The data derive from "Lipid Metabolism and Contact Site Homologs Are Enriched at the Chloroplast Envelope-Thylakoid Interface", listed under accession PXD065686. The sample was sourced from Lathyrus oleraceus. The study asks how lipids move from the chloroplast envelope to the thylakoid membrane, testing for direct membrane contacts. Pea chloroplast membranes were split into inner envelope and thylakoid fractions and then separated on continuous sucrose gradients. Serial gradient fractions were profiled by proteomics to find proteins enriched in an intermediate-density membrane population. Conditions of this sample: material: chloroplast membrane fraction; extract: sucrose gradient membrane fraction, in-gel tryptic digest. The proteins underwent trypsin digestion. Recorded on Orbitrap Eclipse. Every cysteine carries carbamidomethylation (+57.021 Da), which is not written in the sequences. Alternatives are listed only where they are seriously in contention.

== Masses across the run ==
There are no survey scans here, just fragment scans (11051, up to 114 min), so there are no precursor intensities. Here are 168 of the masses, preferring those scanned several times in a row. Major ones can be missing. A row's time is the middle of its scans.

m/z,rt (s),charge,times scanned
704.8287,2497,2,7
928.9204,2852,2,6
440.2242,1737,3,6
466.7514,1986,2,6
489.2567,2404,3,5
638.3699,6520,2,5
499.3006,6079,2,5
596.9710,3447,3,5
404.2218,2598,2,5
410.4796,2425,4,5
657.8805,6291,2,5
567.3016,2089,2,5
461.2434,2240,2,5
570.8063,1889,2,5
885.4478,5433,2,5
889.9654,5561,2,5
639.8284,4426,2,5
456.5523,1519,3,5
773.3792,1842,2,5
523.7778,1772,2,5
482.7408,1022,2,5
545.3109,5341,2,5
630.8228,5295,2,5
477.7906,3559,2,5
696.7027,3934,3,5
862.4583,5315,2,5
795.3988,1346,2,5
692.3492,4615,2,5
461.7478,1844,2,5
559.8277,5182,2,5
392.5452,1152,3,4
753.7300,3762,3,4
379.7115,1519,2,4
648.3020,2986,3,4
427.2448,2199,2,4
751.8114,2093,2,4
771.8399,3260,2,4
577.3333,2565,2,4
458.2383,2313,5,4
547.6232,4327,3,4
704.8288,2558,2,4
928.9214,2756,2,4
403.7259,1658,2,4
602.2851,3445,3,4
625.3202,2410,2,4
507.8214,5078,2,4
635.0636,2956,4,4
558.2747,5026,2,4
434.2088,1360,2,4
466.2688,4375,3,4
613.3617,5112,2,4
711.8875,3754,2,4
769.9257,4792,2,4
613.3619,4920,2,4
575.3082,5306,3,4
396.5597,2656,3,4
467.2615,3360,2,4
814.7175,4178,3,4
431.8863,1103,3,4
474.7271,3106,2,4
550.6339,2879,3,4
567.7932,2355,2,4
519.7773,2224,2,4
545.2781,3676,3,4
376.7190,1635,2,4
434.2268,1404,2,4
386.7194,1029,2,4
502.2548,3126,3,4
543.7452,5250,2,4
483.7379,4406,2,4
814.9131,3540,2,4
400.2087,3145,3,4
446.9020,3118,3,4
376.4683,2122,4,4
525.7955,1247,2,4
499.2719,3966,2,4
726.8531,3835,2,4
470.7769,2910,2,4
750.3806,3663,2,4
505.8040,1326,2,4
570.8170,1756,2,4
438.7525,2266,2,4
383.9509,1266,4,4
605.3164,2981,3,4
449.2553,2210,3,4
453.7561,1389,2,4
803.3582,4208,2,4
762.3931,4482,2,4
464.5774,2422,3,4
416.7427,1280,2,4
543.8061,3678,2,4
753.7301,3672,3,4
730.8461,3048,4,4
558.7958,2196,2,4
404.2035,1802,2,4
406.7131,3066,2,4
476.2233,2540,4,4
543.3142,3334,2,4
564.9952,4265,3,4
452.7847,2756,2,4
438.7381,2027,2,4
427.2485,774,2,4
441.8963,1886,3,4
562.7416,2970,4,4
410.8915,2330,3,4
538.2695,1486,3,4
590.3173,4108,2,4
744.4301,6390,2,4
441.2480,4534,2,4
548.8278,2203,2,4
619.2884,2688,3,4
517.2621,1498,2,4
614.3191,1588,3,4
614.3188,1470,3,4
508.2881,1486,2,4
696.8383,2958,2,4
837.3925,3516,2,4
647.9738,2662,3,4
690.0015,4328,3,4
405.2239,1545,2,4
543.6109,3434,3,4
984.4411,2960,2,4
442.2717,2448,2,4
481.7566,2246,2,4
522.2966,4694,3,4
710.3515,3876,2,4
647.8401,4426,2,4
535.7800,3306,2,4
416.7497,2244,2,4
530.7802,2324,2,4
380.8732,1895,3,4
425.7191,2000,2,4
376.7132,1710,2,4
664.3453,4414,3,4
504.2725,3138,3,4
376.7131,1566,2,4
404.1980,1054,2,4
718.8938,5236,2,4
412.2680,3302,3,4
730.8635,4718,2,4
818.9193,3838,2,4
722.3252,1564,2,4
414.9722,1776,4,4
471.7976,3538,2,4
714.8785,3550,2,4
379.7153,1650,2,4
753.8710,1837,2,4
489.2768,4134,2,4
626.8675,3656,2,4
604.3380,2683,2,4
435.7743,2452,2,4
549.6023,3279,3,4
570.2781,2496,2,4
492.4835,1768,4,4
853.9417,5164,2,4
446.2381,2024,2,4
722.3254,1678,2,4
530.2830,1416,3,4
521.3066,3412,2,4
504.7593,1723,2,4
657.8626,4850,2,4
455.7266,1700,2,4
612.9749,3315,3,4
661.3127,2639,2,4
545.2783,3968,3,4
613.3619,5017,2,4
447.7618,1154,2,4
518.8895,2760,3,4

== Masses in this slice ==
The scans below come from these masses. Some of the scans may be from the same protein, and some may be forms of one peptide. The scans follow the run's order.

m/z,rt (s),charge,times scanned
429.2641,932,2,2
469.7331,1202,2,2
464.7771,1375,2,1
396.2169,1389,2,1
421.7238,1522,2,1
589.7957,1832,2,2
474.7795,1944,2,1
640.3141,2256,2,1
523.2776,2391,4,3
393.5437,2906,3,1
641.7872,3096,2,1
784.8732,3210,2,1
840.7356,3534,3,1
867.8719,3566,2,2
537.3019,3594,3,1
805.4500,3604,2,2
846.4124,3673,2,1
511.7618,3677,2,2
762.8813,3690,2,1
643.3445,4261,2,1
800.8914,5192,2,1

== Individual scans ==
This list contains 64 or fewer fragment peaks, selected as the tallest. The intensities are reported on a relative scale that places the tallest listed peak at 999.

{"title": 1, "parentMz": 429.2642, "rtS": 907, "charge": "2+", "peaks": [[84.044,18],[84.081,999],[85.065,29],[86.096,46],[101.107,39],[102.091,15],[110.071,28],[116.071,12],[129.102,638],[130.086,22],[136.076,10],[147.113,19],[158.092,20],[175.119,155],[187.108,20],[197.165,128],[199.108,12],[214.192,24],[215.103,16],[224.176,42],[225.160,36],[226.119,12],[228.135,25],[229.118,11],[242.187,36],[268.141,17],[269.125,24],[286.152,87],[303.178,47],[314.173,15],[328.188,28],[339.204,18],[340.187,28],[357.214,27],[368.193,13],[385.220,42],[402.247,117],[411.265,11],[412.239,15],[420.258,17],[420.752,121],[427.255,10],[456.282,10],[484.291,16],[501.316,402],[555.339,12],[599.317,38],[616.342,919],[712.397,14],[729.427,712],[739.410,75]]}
Annotated peaks: 175.119 (y1 +R) | 303.178 (y2 +Q) | 402.247 (y3 +V) | 501.316 (y4 +V) | 616.342 (y5 +D) | 729.427 (y6 +L) | 242.187 (b2 +KL) | 357.214 (b3 +D) | 456.282 (b4 +V) | 158.092 (y1-NH3) | 286.152 (y2-NH3) | 385.220 (y3-NH3) | 484.291 (y4-NH3) | 599.317 (y5-NH3) | 712.397 (y6-NH3) | 224.176 (b2-H2O) | 225.160 (b2-NH3) | 339.204 (b3-H2O) | 340.187 (b3-NH3) | 101.107 (a1) | 214.192 (a2) | 420.258 (precursor-H2O(2+)) | 420.752 (precursor-NH3(2+)) | 187.108 (internal DV-CO) | 215.103 (internal DV) | 228.135 (internal VQ) | 229.118 (internal LD) | 314.173 (internal DVV) | 328.188 (internal LDV) | 427.255 (internal LDVV) | 84.044 (immonium Q-NH3) | 84.081 (immonium K-NH3) | 86.096 (immonium L/I)
Possible peptides:
1. KLDVVQR	very strong, 99%

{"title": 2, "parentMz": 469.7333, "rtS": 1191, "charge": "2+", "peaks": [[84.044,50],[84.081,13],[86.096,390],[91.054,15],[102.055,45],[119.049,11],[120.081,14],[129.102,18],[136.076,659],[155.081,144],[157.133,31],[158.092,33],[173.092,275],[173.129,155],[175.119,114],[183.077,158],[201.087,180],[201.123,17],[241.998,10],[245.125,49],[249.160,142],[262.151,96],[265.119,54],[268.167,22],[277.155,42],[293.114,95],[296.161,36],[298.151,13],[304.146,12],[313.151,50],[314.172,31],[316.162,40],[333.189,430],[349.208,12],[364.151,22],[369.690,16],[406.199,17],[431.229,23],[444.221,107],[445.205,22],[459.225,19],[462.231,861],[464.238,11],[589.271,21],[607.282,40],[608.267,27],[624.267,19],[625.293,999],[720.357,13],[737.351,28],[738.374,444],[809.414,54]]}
Annotated peaks: 175.119 (y1 +R) | 262.151 (y2 +S) | 333.189 (y3 +A) | 462.231 (y4 +E) | 625.293 (y5 +Y) | 313.151 (y5(2+)) | 738.374 (y6 +L) | 369.690 (y6(2+)) | 809.414 (y7 +A) | 201.087 (b2 +EA) | 314.172 (b3 +L) | 158.092 (y1-NH3) | 245.125 (y2-NH3) | 316.162 (y3-NH3) | 444.221 (y4-H2O) | 445.205 (y4-NH3) | 607.282 (y5-H2O) | 608.267 (y5-NH3) | 304.146 (y5-H2O(2+)) | 183.077 (b2-H2O) | 296.161 (b3-H2O) | 459.225 (b4-H2O) | 102.055 (a1) | 173.092 (a2) | 249.160 (internal LY-CO) | 265.119 (internal YE-CO) | 277.155 (internal LY) | 293.114 (internal YE) | 364.151 (internal YEA) | 406.199 (internal LYE) | 84.044 (immonium E-H2O) | 86.096 (immonium L/I) | 136.076 (immonium Y)
Possible peptides:
1. EALYEASR	very strong, 99%
Likely also present: SIICDTTK (2+), giving 201.123 (b2) | 349.208 (y3) | 464.238 (y4) | 624.267 (y5) | 737.351 (y6)

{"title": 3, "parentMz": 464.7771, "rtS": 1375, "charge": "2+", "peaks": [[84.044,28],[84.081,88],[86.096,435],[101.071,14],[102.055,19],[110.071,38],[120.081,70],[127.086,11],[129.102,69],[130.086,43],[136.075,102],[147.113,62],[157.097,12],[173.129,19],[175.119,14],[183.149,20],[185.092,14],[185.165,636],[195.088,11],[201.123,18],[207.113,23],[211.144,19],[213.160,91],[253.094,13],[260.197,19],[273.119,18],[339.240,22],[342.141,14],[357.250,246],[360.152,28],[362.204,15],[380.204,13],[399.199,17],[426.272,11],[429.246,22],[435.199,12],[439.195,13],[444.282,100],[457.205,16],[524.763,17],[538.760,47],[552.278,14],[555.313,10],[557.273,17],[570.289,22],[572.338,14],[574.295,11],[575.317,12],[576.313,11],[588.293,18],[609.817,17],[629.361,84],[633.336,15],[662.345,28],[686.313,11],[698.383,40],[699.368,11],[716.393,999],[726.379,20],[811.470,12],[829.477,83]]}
Annotated peaks: 147.113 (y1 +K) | 260.197 (y2 +L) | 357.250 (y3 +P) | 444.282 (y4 +S) | 572.338 (y5 +Q) | 629.361 (y6 +G) | 716.393 (y7 +S) | 829.477 (y8 +I) | 213.160 (b2 +VI) | 129.102 (y1-H2O) | 130.086 (y1-NH3) | 339.240 (y3-H2O) | 426.272 (y4-H2O) | 555.313 (y5-NH3) | 698.383 (y7-H2O) | 699.368 (y7-NH3) | 811.470 (y8-H2O) | 185.165 (a2) | 157.097 (internal SP-CO) | 173.129 (internal IS-CO) | 183.149 (internal PL-CO) | 185.092 (internal SP) | 201.123 (internal IS) | 211.144 (internal PL) | 273.119 (internal SGQ) | 360.152 (internal SGQS) | 84.044 (immonium Q-NH3) | 84.081 (immonium K-NH3) | 86.096 (immonium L/I) | 101.071 (immonium Q)
Possible peptides:
1. VISGQSPLK	very strong, 99%
Likely also present: KSGVGFGPSNVNTK (3+), giving 362.204 (y3) | 429.246 (b5) | 575.317 (y5) | 576.313 (b6) | 633.336 (b7) | 662.345 (y6)

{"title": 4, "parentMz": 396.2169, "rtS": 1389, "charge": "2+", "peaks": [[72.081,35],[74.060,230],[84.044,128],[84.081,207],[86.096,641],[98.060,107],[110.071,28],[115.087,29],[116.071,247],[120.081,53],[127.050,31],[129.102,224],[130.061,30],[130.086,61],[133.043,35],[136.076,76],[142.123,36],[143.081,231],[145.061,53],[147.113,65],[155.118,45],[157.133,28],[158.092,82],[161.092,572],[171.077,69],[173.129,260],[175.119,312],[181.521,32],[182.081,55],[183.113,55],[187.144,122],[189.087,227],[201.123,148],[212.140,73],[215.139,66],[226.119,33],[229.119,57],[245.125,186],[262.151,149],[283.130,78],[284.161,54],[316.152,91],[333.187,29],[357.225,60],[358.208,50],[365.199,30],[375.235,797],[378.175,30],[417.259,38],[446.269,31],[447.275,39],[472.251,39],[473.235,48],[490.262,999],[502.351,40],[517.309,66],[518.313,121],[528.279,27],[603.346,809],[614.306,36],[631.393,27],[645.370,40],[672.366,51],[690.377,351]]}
Annotated peaks: 175.119 (y1 +R) | 262.151 (y2 +S) | 375.235 (y3 +I) | 490.262 (y4 +D) | 603.346 (y5 +L) | 690.377 (y6 +S) | 189.087 (b2 +TS) | 158.092 (y1-NH3) | 245.125 (y2-NH3) | 357.225 (y3-H2O) | 358.208 (y3-NH3) | 472.251 (y4-H2O) | 473.235 (y4-NH3) | 672.366 (y6-H2O) | 171.077 (b2-H2O) | 284.161 (b3-H2O) | 74.060 (a1) | 161.092 (a2) | 173.129 (internal SL-CO) | 183.113 (internal SL-H2O) | 201.123 (internal SL) | 229.119 (internal LD) | 316.152 (internal SLD) | 86.096 (immonium L/I)
Possible peptides:
1. TSLDISR	very strong, 99%

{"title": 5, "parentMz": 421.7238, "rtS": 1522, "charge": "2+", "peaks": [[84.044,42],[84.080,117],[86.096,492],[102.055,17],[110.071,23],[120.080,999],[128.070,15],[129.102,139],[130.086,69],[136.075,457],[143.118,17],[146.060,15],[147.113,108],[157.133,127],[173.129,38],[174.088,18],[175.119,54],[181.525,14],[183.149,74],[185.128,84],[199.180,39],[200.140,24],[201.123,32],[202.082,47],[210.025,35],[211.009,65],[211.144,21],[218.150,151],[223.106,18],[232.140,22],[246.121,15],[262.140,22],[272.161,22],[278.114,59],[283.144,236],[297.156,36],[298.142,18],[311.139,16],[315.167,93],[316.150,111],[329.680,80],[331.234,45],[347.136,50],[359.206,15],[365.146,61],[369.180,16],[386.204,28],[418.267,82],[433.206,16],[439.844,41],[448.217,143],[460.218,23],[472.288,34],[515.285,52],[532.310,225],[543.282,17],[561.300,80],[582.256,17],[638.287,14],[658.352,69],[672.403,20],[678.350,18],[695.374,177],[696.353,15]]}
Annotated peaks: 147.113 (y1 +K) | 218.150 (y2 +A) | 331.234 (y3 +L) | 418.267 (y4 +S) | 532.310 (y5 +N) | 695.374 (y6 +Y) | 311.139 (b2 +FY) | 129.102 (y1-H2O) | 130.086 (y1-NH3) | 200.140 (y2-H2O) | 201.123 (y2-NH3) | 515.285 (y5-NH3) | 678.350 (y6-NH3) | 283.144 (a2) | 157.133 (internal LA-CO) | 174.088 (internal NS-CO) | 185.128 (internal LA) | 202.082 (internal NS) | 272.161 (internal SLA) | 278.114 (internal YN) | 297.156 (internal NSL-H2O) | 315.167 (internal NSL) | 347.136 (internal YNS-H2O) | 365.146 (internal YNS) | 386.204 (internal NSLA) | 84.080 (immonium K-NH3) | 86.096 (immonium L/I) | 120.080 (immonium F) | 136.075 (immonium Y)
Possible peptides:
1. FYNSLAK	very strong, 99%

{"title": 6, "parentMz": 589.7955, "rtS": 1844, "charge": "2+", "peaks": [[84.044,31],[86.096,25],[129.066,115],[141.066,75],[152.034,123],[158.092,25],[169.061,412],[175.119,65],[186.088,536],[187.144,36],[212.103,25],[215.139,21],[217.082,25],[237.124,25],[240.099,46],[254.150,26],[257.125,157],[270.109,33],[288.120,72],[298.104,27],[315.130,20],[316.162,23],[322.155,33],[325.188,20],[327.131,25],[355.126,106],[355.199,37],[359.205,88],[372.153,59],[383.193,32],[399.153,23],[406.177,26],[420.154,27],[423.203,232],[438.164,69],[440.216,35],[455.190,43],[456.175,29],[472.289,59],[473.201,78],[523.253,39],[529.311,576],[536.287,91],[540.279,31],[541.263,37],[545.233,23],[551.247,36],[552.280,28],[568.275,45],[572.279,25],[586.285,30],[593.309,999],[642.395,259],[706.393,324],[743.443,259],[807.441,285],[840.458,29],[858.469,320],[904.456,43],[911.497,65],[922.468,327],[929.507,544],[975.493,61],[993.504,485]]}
Annotated peaks: 175.119 (y1 +R) | 322.155 (y2 +M(ox)) | 423.203 (y3 +T) | 536.287 (y4 +I) | 593.309 (y5 +G) | 706.393 (y6 +I) | 807.441 (y7 +T) | 922.468 (y8 +D) | 993.504 (y9 +A) | 186.088 (b2 +GQ) | 257.125 (b3 +A) | 372.153 (b4 +D) | 473.201 (b5 +T) | 586.285 (b6 +I) | 359.205 (y3-CH4SO) | 406.177 (y3-NH3) | 472.289 (y4-CH4SO) | 529.311 (y5-CH4SO) | 642.395 (y6-CH4SO) | 743.443 (y7-CH4SO) | 858.469 (y8-CH4SO) | 904.456 (y8-H2O) | 929.507 (y9-CH4SO) | 975.493 (y9-H2O) | 552.280 (y10-H2O(2+)) | 169.061 (b2-NH3) | 240.099 (b3-NH3) | 355.126 (b4-NH3) | 455.190 (b5-H2O) | 456.175 (b5-NH3) | 568.275 (b6-H2O) | 158.092 (a2) | 187.144 (internal TI-CO) | 215.139 (internal TI) | 217.082 (internal DT) | 270.109 (internal ADT-H2O) | 288.120 (internal ADT) | 315.130 (internal QAD) | 84.044 (immonium Q-NH3) | 86.096 (immonium L/I)
Possible peptides:
1. GQADTIGITM(ox)R	very strong, 99%

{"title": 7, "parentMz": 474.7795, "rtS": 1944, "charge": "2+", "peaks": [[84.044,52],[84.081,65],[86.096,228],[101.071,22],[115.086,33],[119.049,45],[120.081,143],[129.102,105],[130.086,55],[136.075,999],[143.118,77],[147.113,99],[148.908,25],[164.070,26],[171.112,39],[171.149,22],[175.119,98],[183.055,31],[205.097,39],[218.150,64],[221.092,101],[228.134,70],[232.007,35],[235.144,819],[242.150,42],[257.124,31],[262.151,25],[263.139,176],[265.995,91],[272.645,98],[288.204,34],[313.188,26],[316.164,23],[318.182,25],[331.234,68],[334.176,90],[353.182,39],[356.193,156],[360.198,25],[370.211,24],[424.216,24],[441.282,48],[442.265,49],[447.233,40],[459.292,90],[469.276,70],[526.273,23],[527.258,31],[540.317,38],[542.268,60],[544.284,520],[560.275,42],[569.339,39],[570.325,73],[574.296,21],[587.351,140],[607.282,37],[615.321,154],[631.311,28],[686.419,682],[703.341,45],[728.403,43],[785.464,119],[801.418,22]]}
Annotated peaks: 147.113 (y1 +K) | 218.150 (y2 +A) | 331.234 (y3 +L) | 459.292 (y4 +Q) | 587.351 (y5 +Q) | 686.419 (y6 +V) | 263.139 (b2 +YV) | 129.102 (y1-H2O) | 130.086 (y1-NH3) | 441.282 (y4-H2O) | 442.265 (y4-NH3) | 570.325 (y5-NH3) | 235.144 (a2) | 228.134 (internal VQ) | 242.150 (internal QL) | 257.124 (internal QQ) | 313.188 (internal QLA) | 356.193 (internal VQQ) | 370.211 (internal QQL) | 469.276 (internal VQQL) | 84.044 (immonium Q-NH3) | 84.081 (immonium K-NH3) | 86.096 (immonium L/I) | 101.071 (immonium Q) | 136.075 (immonium Y)
Possible peptides:
1. YVVQQLAK	very strong, 99%

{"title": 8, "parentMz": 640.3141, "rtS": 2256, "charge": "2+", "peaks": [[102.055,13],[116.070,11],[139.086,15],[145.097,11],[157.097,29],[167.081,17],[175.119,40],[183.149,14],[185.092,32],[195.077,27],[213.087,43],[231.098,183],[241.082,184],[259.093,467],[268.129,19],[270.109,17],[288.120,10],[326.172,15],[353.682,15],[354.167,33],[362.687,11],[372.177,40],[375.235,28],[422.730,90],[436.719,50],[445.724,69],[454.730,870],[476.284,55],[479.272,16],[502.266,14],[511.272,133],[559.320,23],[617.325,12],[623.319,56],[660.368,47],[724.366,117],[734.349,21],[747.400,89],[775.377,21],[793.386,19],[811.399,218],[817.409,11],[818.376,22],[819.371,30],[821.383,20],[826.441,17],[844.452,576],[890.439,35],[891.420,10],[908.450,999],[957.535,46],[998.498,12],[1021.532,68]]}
Annotated peaks: 175.119 (y1 +R) | 375.235 (y3 +SI) | 476.284 (y4 +T) | 623.319 (y5 +M(ox)) | 724.366 (y6 +T) | 362.687 (y6(2+)) | 811.399 (y7 +S) | 908.450 (y8 +P) | 454.730 (y8(2+)) | 1021.532 (y9 +L) | 511.272 (y9(2+)) | 259.093 (b2 +EE) | 372.177 (b3 +L) | 559.320 (y5-CH4SO) | 660.368 (y6-CH4SO) | 353.682 (y6-H2O(2+)) | 747.400 (y7-CH4SO) | 793.386 (y7-H2O) | 844.452 (y8-CH4SO) | 890.439 (y8-H2O) | 891.420 (y8-NH3) | 422.730 (y8-CH4SO(2+)) | 445.724 (y8-H2O(2+)) | 957.535 (y9-CH4SO) | 479.272 (y9-CH4SO(2+)) | 502.266 (y9-H2O(2+)) | 241.082 (b2-H2O) | 354.167 (b3-H2O) | 102.055 (a1) | 231.098 (a2) | 157.097 (internal PS-CO) | 167.081 (internal PS-H2O) | 185.092 (internal PS)
Possible peptides:
1. EELPSTM(ox)TSIR	very strong, 99%

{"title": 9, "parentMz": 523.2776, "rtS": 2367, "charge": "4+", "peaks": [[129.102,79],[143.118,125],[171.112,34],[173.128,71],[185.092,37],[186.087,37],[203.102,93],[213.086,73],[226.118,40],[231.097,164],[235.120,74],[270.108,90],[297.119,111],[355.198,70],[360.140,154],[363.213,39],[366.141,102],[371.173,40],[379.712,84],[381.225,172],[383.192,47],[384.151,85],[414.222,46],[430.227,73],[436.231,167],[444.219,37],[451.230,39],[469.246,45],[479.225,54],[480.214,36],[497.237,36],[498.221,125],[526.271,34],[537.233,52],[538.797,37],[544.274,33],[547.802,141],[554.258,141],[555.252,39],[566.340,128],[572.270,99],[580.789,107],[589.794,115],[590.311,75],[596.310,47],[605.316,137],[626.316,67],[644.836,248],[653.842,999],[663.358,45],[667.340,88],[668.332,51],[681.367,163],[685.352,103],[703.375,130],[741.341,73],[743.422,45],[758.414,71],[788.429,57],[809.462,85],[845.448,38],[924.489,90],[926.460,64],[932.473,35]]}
Annotated peaks: nothing assigned
Possible peptides: none found

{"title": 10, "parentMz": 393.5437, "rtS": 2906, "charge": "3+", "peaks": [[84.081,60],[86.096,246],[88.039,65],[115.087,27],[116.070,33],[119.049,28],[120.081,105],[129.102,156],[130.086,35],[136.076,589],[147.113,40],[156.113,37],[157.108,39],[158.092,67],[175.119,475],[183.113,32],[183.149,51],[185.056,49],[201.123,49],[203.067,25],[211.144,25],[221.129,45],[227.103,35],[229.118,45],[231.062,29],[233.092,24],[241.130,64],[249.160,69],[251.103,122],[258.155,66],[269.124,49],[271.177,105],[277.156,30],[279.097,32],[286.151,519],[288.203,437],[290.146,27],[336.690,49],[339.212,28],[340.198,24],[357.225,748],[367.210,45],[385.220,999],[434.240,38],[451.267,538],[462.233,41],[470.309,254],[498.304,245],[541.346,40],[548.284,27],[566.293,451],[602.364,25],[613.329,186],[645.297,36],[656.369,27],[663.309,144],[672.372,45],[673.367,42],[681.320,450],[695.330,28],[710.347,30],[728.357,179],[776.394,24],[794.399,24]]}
Annotated peaks: 175.119 (y1 +R) | 288.203 (y2 +L) | 451.267 (y3 +Y) | 566.293 (y4 +D) | 681.320 (y5 +D) | 794.399 (y6 +L) | 286.151 (b2 +RE) | 385.220 (b3 +V) | 498.304 (b4 +L) | 613.329 (b5 +D) | 728.357 (b6 +D) | 157.108 (y1-H2O) | 158.092 (y1-NH3) | 271.177 (y2-NH3) | 434.240 (y3-NH3) | 548.284 (y4-H2O) | 663.309 (y5-H2O) | 776.394 (y6-H2O) | 269.124 (b2-NH3) | 367.210 (b3-H2O) | 710.347 (b6-H2O) | 258.155 (a2) | 357.225 (a3) | 470.309 (a4) | 201.123 (internal EV-CO) | 203.067 (internal DD-CO) | 229.118 (internal EV) | 231.062 (internal DD) | 249.160 (internal YL-CO) | 251.103 (internal DY-CO) | 277.156 (internal YL) | 279.097 (internal DY) | 86.096 (immonium L/I) | 88.039 (immonium D) | 136.076 (immonium Y)
Possible peptides:
1. REVLDDYLR	very strong, 99%

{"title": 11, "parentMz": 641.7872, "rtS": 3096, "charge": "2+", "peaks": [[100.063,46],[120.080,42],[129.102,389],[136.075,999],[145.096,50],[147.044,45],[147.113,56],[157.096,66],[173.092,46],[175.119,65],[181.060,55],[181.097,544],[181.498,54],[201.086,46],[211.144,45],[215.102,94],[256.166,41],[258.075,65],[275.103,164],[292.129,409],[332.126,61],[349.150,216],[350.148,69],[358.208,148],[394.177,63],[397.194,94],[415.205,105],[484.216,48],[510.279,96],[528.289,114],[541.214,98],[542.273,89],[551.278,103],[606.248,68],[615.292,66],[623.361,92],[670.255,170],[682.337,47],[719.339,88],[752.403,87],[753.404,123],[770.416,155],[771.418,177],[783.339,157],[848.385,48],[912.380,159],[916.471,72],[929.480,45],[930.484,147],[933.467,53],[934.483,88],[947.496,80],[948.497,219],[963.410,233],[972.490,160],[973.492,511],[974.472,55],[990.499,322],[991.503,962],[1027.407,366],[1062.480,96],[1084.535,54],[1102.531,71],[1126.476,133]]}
Annotated peaks: 147.113 (y1 +K) | 394.177 (y3 +SC) | 541.214 (y4 +M(ox)) | 670.255 (y5 +E) | 783.339 (y6 +L) | 912.380 (y7 +E) | 1027.407 (y8 +D) | 1126.476 (y9 +V) | 157.096 (b2 +GV) | 256.166 (b3 +V) | 719.339 (y6-CH4SO) | 848.385 (y7-CH4SO) | 963.410 (y8-CH4SO) | 1062.480 (y9-CH4SO) | 129.102 (a2)
Possible peptides:
1. GVVDELEM(ox)SCK	very strong, 99%

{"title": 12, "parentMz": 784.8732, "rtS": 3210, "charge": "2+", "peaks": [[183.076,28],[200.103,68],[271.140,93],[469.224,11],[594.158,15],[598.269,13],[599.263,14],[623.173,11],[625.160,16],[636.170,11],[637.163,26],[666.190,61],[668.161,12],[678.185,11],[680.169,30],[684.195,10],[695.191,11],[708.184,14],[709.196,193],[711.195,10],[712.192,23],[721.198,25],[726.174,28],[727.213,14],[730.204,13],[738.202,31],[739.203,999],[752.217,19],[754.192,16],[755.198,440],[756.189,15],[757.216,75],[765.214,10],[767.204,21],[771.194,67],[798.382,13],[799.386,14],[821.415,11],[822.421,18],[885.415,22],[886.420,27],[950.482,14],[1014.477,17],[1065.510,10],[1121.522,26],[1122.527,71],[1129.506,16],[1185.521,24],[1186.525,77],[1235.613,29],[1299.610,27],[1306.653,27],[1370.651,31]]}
Annotated peaks: 469.224 (y3 +FM(ox)R) | 598.269 (y4 +E) | 798.382 (y6 +SL) | 885.415 (y7 +S) | 1185.521 (y10 +GDQ) | 200.103 (b2 +AQ) | 271.140 (b3 +A) | 821.415 (y7-CH4SO) | 1121.522 (y10-CH4SO) | 183.076 (b2-NH3)
Possible peptides:
1. AQALGDQSSLEFM(ox)R	strong, 90%

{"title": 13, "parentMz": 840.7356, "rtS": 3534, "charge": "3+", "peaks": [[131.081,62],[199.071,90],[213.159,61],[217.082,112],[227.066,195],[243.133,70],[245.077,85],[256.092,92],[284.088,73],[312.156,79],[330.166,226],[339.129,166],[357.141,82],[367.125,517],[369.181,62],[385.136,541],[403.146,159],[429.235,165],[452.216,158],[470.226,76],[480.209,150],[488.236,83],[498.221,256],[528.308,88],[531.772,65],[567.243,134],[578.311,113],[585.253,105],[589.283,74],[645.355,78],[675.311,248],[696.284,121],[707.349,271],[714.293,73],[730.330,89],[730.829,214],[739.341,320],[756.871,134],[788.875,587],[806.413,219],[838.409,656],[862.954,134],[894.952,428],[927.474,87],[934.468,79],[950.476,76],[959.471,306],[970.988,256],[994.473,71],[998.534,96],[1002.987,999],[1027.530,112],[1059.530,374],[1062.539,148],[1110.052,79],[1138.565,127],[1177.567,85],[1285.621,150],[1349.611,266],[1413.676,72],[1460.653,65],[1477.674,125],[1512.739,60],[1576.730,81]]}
Annotated peaks: 578.311 (y4) | 707.349 (y5 +E) | 806.413 (y6 +V) | 1062.539 (y8 +QQ) | 531.772 (y8(2+)) | 1177.567 (y9 +D) | 589.283 (y9(2+)) | 1349.611 (y11 +GD) | 675.311 (y11(2+)) | 1477.674 (y12 +Q) | 739.341 (y12(2+)) | 1576.730 (y13 +V) | 788.875 (y13(2+)) | 838.409 (y14(2+) +V) | 894.952 (y15(2+) +I) | 959.471 (y16(2+) +E) | 1002.987 (y17(2+) +S) | 1059.530 (y18(2+) +L) | 1110.052 (y19(2+) +T) | 1138.565 (y20(2+) +G) | 245.077 (b2 +ED) | 403.146 (b4 +GT) | 998.534 (y8-CH4SO) | 1285.621 (y11-CH4SO) | 1413.676 (y12-CH4SO) | 1460.653 (y12-NH3) | 730.330 (y12-H2O(2+)) | 730.829 (y12-NH3(2+)) | 1512.739 (y13-CH4SO) | 756.871 (y13-CH4SO(2+)) | 862.954 (y15-CH4SO(2+)) | 927.474 (y16-CH4SO(2+)) | 950.476 (y16-H2O(2+)) | 970.988 (y17-CH4SO(2+)) | 994.473 (y17-NH3(2+)) | 1027.530 (y18-CH4SO(2+)) | 227.066 (b2-H2O) | 284.088 (b3-H2O) | 385.136 (b4-H2O) | 498.221 (b5-H2O) | 585.253 (b6-H2O) | 714.293 (b7-H2O) | 217.082 (a2) | 213.159 (internal IV) | 243.133 (internal EI) | 312.156 (internal LSE-H2O) | 330.166 (internal LSE) | 429.235 (internal SEIV)
Possible peptides:
1. EDGTLSEIVVQGDDQQVEQM(ox)RK	very strong, 99%

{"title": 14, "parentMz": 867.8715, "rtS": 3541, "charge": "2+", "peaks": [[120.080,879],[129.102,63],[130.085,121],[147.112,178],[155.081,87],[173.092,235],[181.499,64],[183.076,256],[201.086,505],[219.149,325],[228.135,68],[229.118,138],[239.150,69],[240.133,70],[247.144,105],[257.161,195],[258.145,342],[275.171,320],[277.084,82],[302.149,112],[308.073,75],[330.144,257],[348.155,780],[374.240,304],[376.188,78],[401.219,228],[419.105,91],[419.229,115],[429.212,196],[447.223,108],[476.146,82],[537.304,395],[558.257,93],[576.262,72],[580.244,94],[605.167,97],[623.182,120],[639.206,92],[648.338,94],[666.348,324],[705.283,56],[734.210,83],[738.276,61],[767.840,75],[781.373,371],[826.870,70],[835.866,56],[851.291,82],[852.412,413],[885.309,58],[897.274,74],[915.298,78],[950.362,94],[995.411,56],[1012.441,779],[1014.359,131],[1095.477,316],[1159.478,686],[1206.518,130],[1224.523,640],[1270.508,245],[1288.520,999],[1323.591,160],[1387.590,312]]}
Annotated peaks: 147.112 (y1 +K) | 275.171 (y2 +Q) | 374.240 (y3 +V) | 537.304 (y4 +Y) | 666.348 (y5 +E) | 781.373 (y6 +D) | 852.412 (y7 +A) | 1012.441 (y8 +C) | 1159.478 (y9 +M(ox)) | 580.244 (y9(2+)) | 1288.520 (y10 +E) | 1387.590 (y11 +V) | 201.086 (b2 +EA) | 348.155 (b3 +F) | 447.223 (b4 +V) | 576.262 (b5 +E) | 129.102 (y1-H2O) | 130.085 (y1-NH3) | 257.161 (y2-H2O) | 258.145 (y2-NH3) | 648.338 (y5-H2O) | 995.411 (y8-NH3) | 1095.477 (y9-CH4SO) | 1224.523 (y10-CH4SO) | 1270.508 (y10-H2O) | 1323.591 (y11-CH4SO) | 183.076 (b2-H2O) | 330.144 (b3-H2O) | 429.212 (b4-H2O) | 558.257 (b5-H2O) | 173.092 (a2) | 419.229 (a4) | 219.149 (internal FV-CO) | 228.135 (internal VQ) | 229.118 (internal VE) | 247.144 (internal FV) | 277.084 (internal EM(ox)) | 308.073 (internal M(ox)C) | 376.188 (internal FVE) | 476.146 (internal CADE) | 120.080 (immonium F)
Possible peptides:
1. EAFVEM(ox)CADEYVQK	very strong, 99%

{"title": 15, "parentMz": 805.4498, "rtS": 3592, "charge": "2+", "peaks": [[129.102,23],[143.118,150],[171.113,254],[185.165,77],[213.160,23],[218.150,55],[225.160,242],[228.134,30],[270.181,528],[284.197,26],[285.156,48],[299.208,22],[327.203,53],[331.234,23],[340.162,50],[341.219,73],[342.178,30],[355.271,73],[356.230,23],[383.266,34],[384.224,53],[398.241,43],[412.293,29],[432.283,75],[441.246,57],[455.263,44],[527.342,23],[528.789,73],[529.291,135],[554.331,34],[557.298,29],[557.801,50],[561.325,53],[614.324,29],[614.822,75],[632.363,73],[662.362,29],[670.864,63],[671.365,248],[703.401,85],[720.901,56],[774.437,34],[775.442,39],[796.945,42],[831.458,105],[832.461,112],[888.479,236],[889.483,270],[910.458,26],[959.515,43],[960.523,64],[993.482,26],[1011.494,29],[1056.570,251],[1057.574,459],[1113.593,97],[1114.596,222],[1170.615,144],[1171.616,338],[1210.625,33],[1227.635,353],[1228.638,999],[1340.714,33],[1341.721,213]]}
Annotated peaks: 218.150 (y2 +AK) | 331.234 (y3 +L) | 432.283 (y4 +T) | 561.325 (y5 +E) | 632.363 (y6 +A) | 703.401 (y7 +A) | 774.437 (y8 +A) | 831.458 (y9 +G) | 888.479 (y10 +G) | 959.515 (y11 +A) | 1056.570 (y12 +P) | 528.789 (y12(2+)) | 1113.593 (y13 +G) | 557.298 (y13(2+)) | 1170.615 (y14 +G) | 1227.635 (y15 +G) | 614.324 (y15(2+)) | 1340.714 (y16 +I) | 670.864 (y16(2+)) | 171.113 (b2 +VA) | 270.181 (b3 +V) | 383.266 (b4 +I) | 554.331 (b7 +GGG) | 129.102 (y1-H2O) | 889.483 (b12-H2O) | 960.523 (b13-H2O) | 143.118 (a2) | 355.271 (a4) | 185.165 (internal VI-CO) | 213.160 (internal VI) | 228.134 (internal IGG) | 284.197 (internal AVI) | 285.156 (internal IGGG) | 327.203 (internal VIGG) | 341.219 (internal AVIG) | 832.461 (y9 iso1)
Possible peptides:
1. VAVIGGGPAGGAAAETLAK	very strong, 99%

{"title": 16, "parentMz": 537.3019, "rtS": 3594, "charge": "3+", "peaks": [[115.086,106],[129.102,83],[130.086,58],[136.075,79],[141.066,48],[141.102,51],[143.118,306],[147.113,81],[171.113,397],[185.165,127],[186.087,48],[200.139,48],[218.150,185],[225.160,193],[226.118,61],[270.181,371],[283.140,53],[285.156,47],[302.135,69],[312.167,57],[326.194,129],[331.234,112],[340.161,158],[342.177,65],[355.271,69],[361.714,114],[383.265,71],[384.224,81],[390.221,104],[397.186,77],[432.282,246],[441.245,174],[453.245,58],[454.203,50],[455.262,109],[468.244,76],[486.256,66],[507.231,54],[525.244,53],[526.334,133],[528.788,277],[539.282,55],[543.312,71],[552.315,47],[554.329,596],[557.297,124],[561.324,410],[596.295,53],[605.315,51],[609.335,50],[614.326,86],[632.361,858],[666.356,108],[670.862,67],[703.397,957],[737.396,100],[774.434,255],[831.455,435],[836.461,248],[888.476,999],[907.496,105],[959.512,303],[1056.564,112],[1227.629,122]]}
The same neutral mass as scan 15, in a different charge state and at about the same time. Recurring here: scan 15's y9, y10, y11, y12, y12(2+), y13(2+), y15 and y16(2+).
Annotated peaks: 147.113 (y1 +K) | 218.150 (y2 +A) | 331.234 (y3 +L) | 432.282 (y4 +T) | 561.324 (y5 +E) | 632.361 (y6 +A) | 703.397 (y7 +A) | 774.434 (y8 +A) | 831.455 (y9 +G) | 888.476 (y10 +G) | 959.512 (y11 +A) | 1056.564 (y12 +P) | 528.788 (y12(2+)) | 557.297 (y13(2+) +G) | 1227.629 (y15 +GG) | 670.862 (y16(2+) +I) | 171.113 (b2 +VA) | 270.181 (b3 +V) | 383.265 (b4 +I) | 554.329 (b7 +GGG) | 836.461 (b11) | 907.496 (b12 +A) | 129.102 (y1-H2O) | 130.086 (y1-NH3) | 200.139 (y2-H2O) | 543.312 (y5-H2O) | 605.315 (y15-H2O(2+)) | 143.118 (a2) | 355.271 (a4) | 526.334 (a7) | 186.087 (internal AGG) | 226.118 (internal GPA) | 283.140 (internal GGPA) | 285.156 (internal IGGG) | 302.135 (internal AET)
Possible peptides:
1. VAVIGGGPAGGAAAETLAK	very strong, 99%

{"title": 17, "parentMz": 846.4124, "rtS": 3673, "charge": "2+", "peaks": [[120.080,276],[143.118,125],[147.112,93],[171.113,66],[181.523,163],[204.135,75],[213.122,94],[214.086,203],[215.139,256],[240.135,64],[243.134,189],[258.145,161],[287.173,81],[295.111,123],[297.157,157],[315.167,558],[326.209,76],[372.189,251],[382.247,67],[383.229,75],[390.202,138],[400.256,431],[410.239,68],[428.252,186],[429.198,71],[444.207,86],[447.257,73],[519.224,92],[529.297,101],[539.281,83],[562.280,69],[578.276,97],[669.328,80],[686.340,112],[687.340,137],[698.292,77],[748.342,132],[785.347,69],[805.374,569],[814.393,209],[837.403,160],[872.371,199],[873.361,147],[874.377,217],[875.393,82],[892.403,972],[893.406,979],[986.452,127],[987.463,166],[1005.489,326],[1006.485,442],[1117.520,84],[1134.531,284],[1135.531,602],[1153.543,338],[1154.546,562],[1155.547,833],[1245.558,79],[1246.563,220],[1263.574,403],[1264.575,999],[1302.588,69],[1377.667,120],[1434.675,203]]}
Annotated peaks: 147.112 (y1 +K) | 447.257 (y4 +NSV) | 562.280 (y5 +D) | 748.342 (y7 +GE) | 805.374 (y8 +G) | 892.403 (y9 +S) | 1005.489 (y10 +I) | 1134.531 (y11 +E) | 1263.574 (y12 +E) | 258.145 (b3 +SGL) | 315.167 (b4 +G) | 428.252 (b5 +I) | 686.340 (b7 +EE) | 1245.558 (y12-H2O) | 240.135 (b3-H2O) | 297.157 (b4-H2O) | 410.239 (b5-H2O) | 539.281 (b6-H2O) | 287.173 (a4) | 400.256 (a5) | 837.403 (precursor-NH3(2+)) | 429.198 (internal GIEE) | 687.340 (b7 iso1) | 893.406 (y9 iso1) | 1006.485 (y10 iso1) | 1135.531 (y11 iso1) | 1246.563 (y12-H2O iso1) | 1264.575 (y12 iso1)
Possible peptides:
1. SGLGIEEISGGEDNSVK at M+1	strong, 90%

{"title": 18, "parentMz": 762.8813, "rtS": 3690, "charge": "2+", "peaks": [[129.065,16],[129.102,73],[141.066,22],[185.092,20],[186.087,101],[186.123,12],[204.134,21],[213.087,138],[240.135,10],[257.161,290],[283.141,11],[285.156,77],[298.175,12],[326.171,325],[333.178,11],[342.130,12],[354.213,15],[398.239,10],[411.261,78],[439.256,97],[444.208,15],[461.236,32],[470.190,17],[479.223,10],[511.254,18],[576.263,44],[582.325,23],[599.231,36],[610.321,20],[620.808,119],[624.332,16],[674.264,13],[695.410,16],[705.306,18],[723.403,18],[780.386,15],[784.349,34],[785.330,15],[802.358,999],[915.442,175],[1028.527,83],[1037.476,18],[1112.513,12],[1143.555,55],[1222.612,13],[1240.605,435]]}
Annotated peaks: 204.134 (y2 +GK) | 333.178 (y3 +E) | 461.236 (y4 +Q) | 576.263 (y5 +D) | 705.306 (y6 +E) | 802.358 (y7 +P) | 915.442 (y8 +I) | 1028.527 (y9 +I) | 1143.555 (y10 +D) | 1240.605 (y11 +P) | 620.808 (y11(2+)) | 129.065 (b2 +AG) | 186.087 (b3 +G) | 285.156 (b4 +V) | 610.321 (b7 +PDI) | 723.403 (b8 +I) | 129.102 (y1-H2O) | 186.123 (y2-H2O) | 444.208 (y4-NH3) | 784.349 (y7-H2O) | 785.330 (y7-NH3) | 479.223 (b6-H2O) | 257.161 (a4) | 582.325 (a7) | 695.410 (a8) | 185.092 (internal PD-CO) | 213.087 (internal PD) | 326.171 (internal PDI) | 342.130 (internal PED) | 439.256 (internal PDII) | 470.190 (internal PEDQ) | 599.231 (internal PEDQE)
Possible peptides:
1. AGGVPDIIPEDQEGK	very strong, 99%

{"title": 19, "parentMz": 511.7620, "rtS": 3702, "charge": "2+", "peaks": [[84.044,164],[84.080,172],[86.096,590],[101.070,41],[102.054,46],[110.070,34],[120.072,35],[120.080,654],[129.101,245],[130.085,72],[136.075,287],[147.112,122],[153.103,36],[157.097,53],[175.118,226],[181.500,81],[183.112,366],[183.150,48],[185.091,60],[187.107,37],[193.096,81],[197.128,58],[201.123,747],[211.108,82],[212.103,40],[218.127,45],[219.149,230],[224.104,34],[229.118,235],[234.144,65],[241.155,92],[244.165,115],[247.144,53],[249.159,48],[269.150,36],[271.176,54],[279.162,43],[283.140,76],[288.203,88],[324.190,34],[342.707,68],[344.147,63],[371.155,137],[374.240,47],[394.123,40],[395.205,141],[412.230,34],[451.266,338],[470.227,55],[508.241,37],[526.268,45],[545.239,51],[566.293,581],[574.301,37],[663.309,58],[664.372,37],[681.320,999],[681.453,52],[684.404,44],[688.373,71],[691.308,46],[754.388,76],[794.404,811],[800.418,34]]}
Relative to scan 10, the neutral mass is about 156.10 Da lighter. Shared peaks include that scan's y1, y2, y3, y4, y5 and y6. Moved by the same mass: that scan's b3 to 229.118 (b2 here).
Annotated peaks: 175.118 (y1 +R) | 288.203 (y2 +L) | 451.266 (y3 +Y) | 566.293 (y4 +D) | 681.320 (y5 +D) | 794.404 (y6 +L) | 229.118 (b2 +EV) | 271.176 (y2-NH3) | 663.309 (y5-H2O) | 211.108 (b2-H2O) | 324.190 (b3-H2O) | 102.054 (a1) | 201.123 (a2) | 344.147 (internal LDD) | 394.123 (internal DDY) | 84.044 (immonium E-H2O) | 86.096 (immonium L/I) | 136.075 (immonium Y)
Possible peptides:
1. EVLDDYLR	very strong, 99%

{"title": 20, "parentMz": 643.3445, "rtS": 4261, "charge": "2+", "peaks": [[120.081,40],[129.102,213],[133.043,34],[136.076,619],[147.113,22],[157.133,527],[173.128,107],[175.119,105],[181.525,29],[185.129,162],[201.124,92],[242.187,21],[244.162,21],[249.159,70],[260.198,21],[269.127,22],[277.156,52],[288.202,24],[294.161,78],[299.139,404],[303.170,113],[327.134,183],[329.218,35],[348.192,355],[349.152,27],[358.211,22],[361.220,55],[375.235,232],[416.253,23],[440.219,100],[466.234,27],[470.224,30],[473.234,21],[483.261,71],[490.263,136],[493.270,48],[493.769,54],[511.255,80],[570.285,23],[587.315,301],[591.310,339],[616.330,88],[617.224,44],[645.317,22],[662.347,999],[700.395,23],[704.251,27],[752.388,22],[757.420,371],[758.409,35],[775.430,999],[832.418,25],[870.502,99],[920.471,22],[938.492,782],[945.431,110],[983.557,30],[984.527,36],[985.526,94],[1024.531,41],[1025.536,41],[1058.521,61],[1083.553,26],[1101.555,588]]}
Annotated peaks: 175.119 (y1 +R) | 288.202 (y2 +L) | 375.235 (y3 +S) | 490.263 (y4 +D) | 591.310 (y5 +T) | 662.347 (y6 +A) | 775.430 (y7 +L) | 938.492 (y8 +Y) | 1101.555 (y9 +Y) | 185.129 (b2 +AI) | 348.192 (b3 +Y) | 511.255 (b4 +Y) | 358.211 (y3-NH3) | 473.234 (y4-NH3) | 645.317 (y6-NH3) | 757.420 (y7-H2O) | 758.409 (y7-NH3) | 1083.553 (y9-H2O) | 157.133 (a2) | 483.261 (a4) | 173.128 (internal SL-CO) | 201.124 (internal SL) | 249.159 (internal IY-CO) | 277.156 (internal IY) | 299.139 (internal YY-CO) | 327.134 (internal YY) | 440.219 (internal IYY) | 136.076 (immonium Y)
Possible peptides:
1. AIYYLATDSLR	very strong, 99%

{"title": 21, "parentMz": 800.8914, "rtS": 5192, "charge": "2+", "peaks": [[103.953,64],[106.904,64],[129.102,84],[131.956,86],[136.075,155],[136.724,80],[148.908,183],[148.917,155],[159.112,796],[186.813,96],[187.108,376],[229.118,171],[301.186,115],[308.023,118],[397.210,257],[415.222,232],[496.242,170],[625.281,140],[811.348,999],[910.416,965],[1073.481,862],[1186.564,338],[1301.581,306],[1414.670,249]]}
Annotated peaks: 496.242 (y4) | 625.281 (y5 +E) | 811.348 (y7 +GE) | 910.416 (y8 +V) | 1073.481 (y9 +Y) | 1186.564 (y10 +L) | 1301.581 (y11 +D) | 1414.670 (y12 +L) | 187.108 (b2 +SV) | 415.222 (b4 +LD) | 129.102 (y1-H2O) | 397.210 (b4-H2O) | 159.112 (a2) | 229.118 (internal LD) | 136.075 (immonium Y)
Possible peptides:
1. SVLDLYVGEESFDK	very strong, 99%

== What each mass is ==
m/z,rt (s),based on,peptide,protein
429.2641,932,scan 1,KLDVVQR,Uncharacterized protein (A0A9D4WBJ9)
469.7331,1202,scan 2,EALYEASR,rpoA
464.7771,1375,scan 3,VISGQSPLK,PG1
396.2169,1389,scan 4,TSLDISR,Endoplasmin homolog (A0A9D4VYL1)
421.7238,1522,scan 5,FYNSLAK,Endoplasmin homolog (A0A9D4VYL1)
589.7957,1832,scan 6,GQADTIGITM(ox)R,rpoA
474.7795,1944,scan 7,YVVQQLAK,NAD-dependent epimerase/dehydratase domain-containing protein (A0A9D4W523)
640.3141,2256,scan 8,EELPSTM(ox)TSIR,Uncharacterized protein (A0A9D4ZW25)
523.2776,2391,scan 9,no label,-
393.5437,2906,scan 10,REVLDDYLR,"Geranylgeranyl diphosphate reductase, chloroplastic (A0A9D4XD85)"
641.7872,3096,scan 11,GVVDELEM(ox)SCK,Uncharacterized protein (A0A9D4WBJ9)
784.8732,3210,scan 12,AQALGDQSSLEFM(ox)R,Histidine kinase/HSP90-like ATPase domain-containing protein (A0A9D4YFN9)
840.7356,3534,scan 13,EDGTLSEIVVQGDDQQVEQM(ox)RK,Protein COFACTOR ASSEMBLY OF COMPLEX C SUBUNIT B ccb1 (A0A9D4Y0G2)
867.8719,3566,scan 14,EAFVEM(ox)CADEYVQK,"Geranylgeranyl diphosphate reductase, chloroplastic (A0A9D4XD85)"
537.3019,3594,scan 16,VAVIGGGPAGGAAAETLAK,"Geranylgeranyl diphosphate reductase, chloroplastic (A0A9D4XD85)"
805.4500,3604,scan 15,VAVIGGGPAGGAAAETLAK,"Geranylgeranyl diphosphate reductase, chloroplastic (A0A9D4XD85)"
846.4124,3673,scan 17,SGLGIEEISGGEDNSVK at M+1,Uncharacterized protein (A0A9D4VT82)
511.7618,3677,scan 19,EVLDDYLR,"Geranylgeranyl diphosphate reductase, chloroplastic (A0A9D4XD85)"
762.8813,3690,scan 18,AGGVPDIIPEDQEGK,Sulfoquinovosyl transferase sqd2 (A0A9D4VZ11)
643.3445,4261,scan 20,AIYYLATDSLR,Histidine kinase/HSP90-like ATPase domain-containing protein (A0A9D4YFN9)
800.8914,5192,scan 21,SVLDLYVGEESFDK,Chalcone isomerase domain-containing protein (A0A9D4XV48)

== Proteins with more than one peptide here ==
- Scans 1 and 11: 2 peptides of Uncharacterized protein (KIW84_064008, A0A9D4WBJ9). These scans cover residues 281-287 and 329-339 of its 686 residues.
- Scans 2 and 6: 2 peptides of DNA-directed RNA polymerase subunit alpha (rpoA, P13911). These scans cover residues 40-50 and 212-219 of its 334 residues.
- Scans 4 and 5: 2 peptides of Endoplasmin homolog (KIW84_060072, A0A9D4VYL1). These scans cover residues 366-372 and 770-776 of its 817 residues.
- Scans 10, 14, 15, 16 and 19: 4 peptides of Geranylgeranyl diphosphate reductase, chloroplastic (KIW84_041657, A0A9D4XD85). These scans cover residues 53-71, 142-150 and 404-417 of its 462 residues.
- Scans 12 and 20: 2 peptides of Histidine kinase/HSP90-like ATPase domain-containing protein (KIW84_022757, A0A9D4YFN9). These scans cover residues 544-554 and 668-681 of its 795 residues.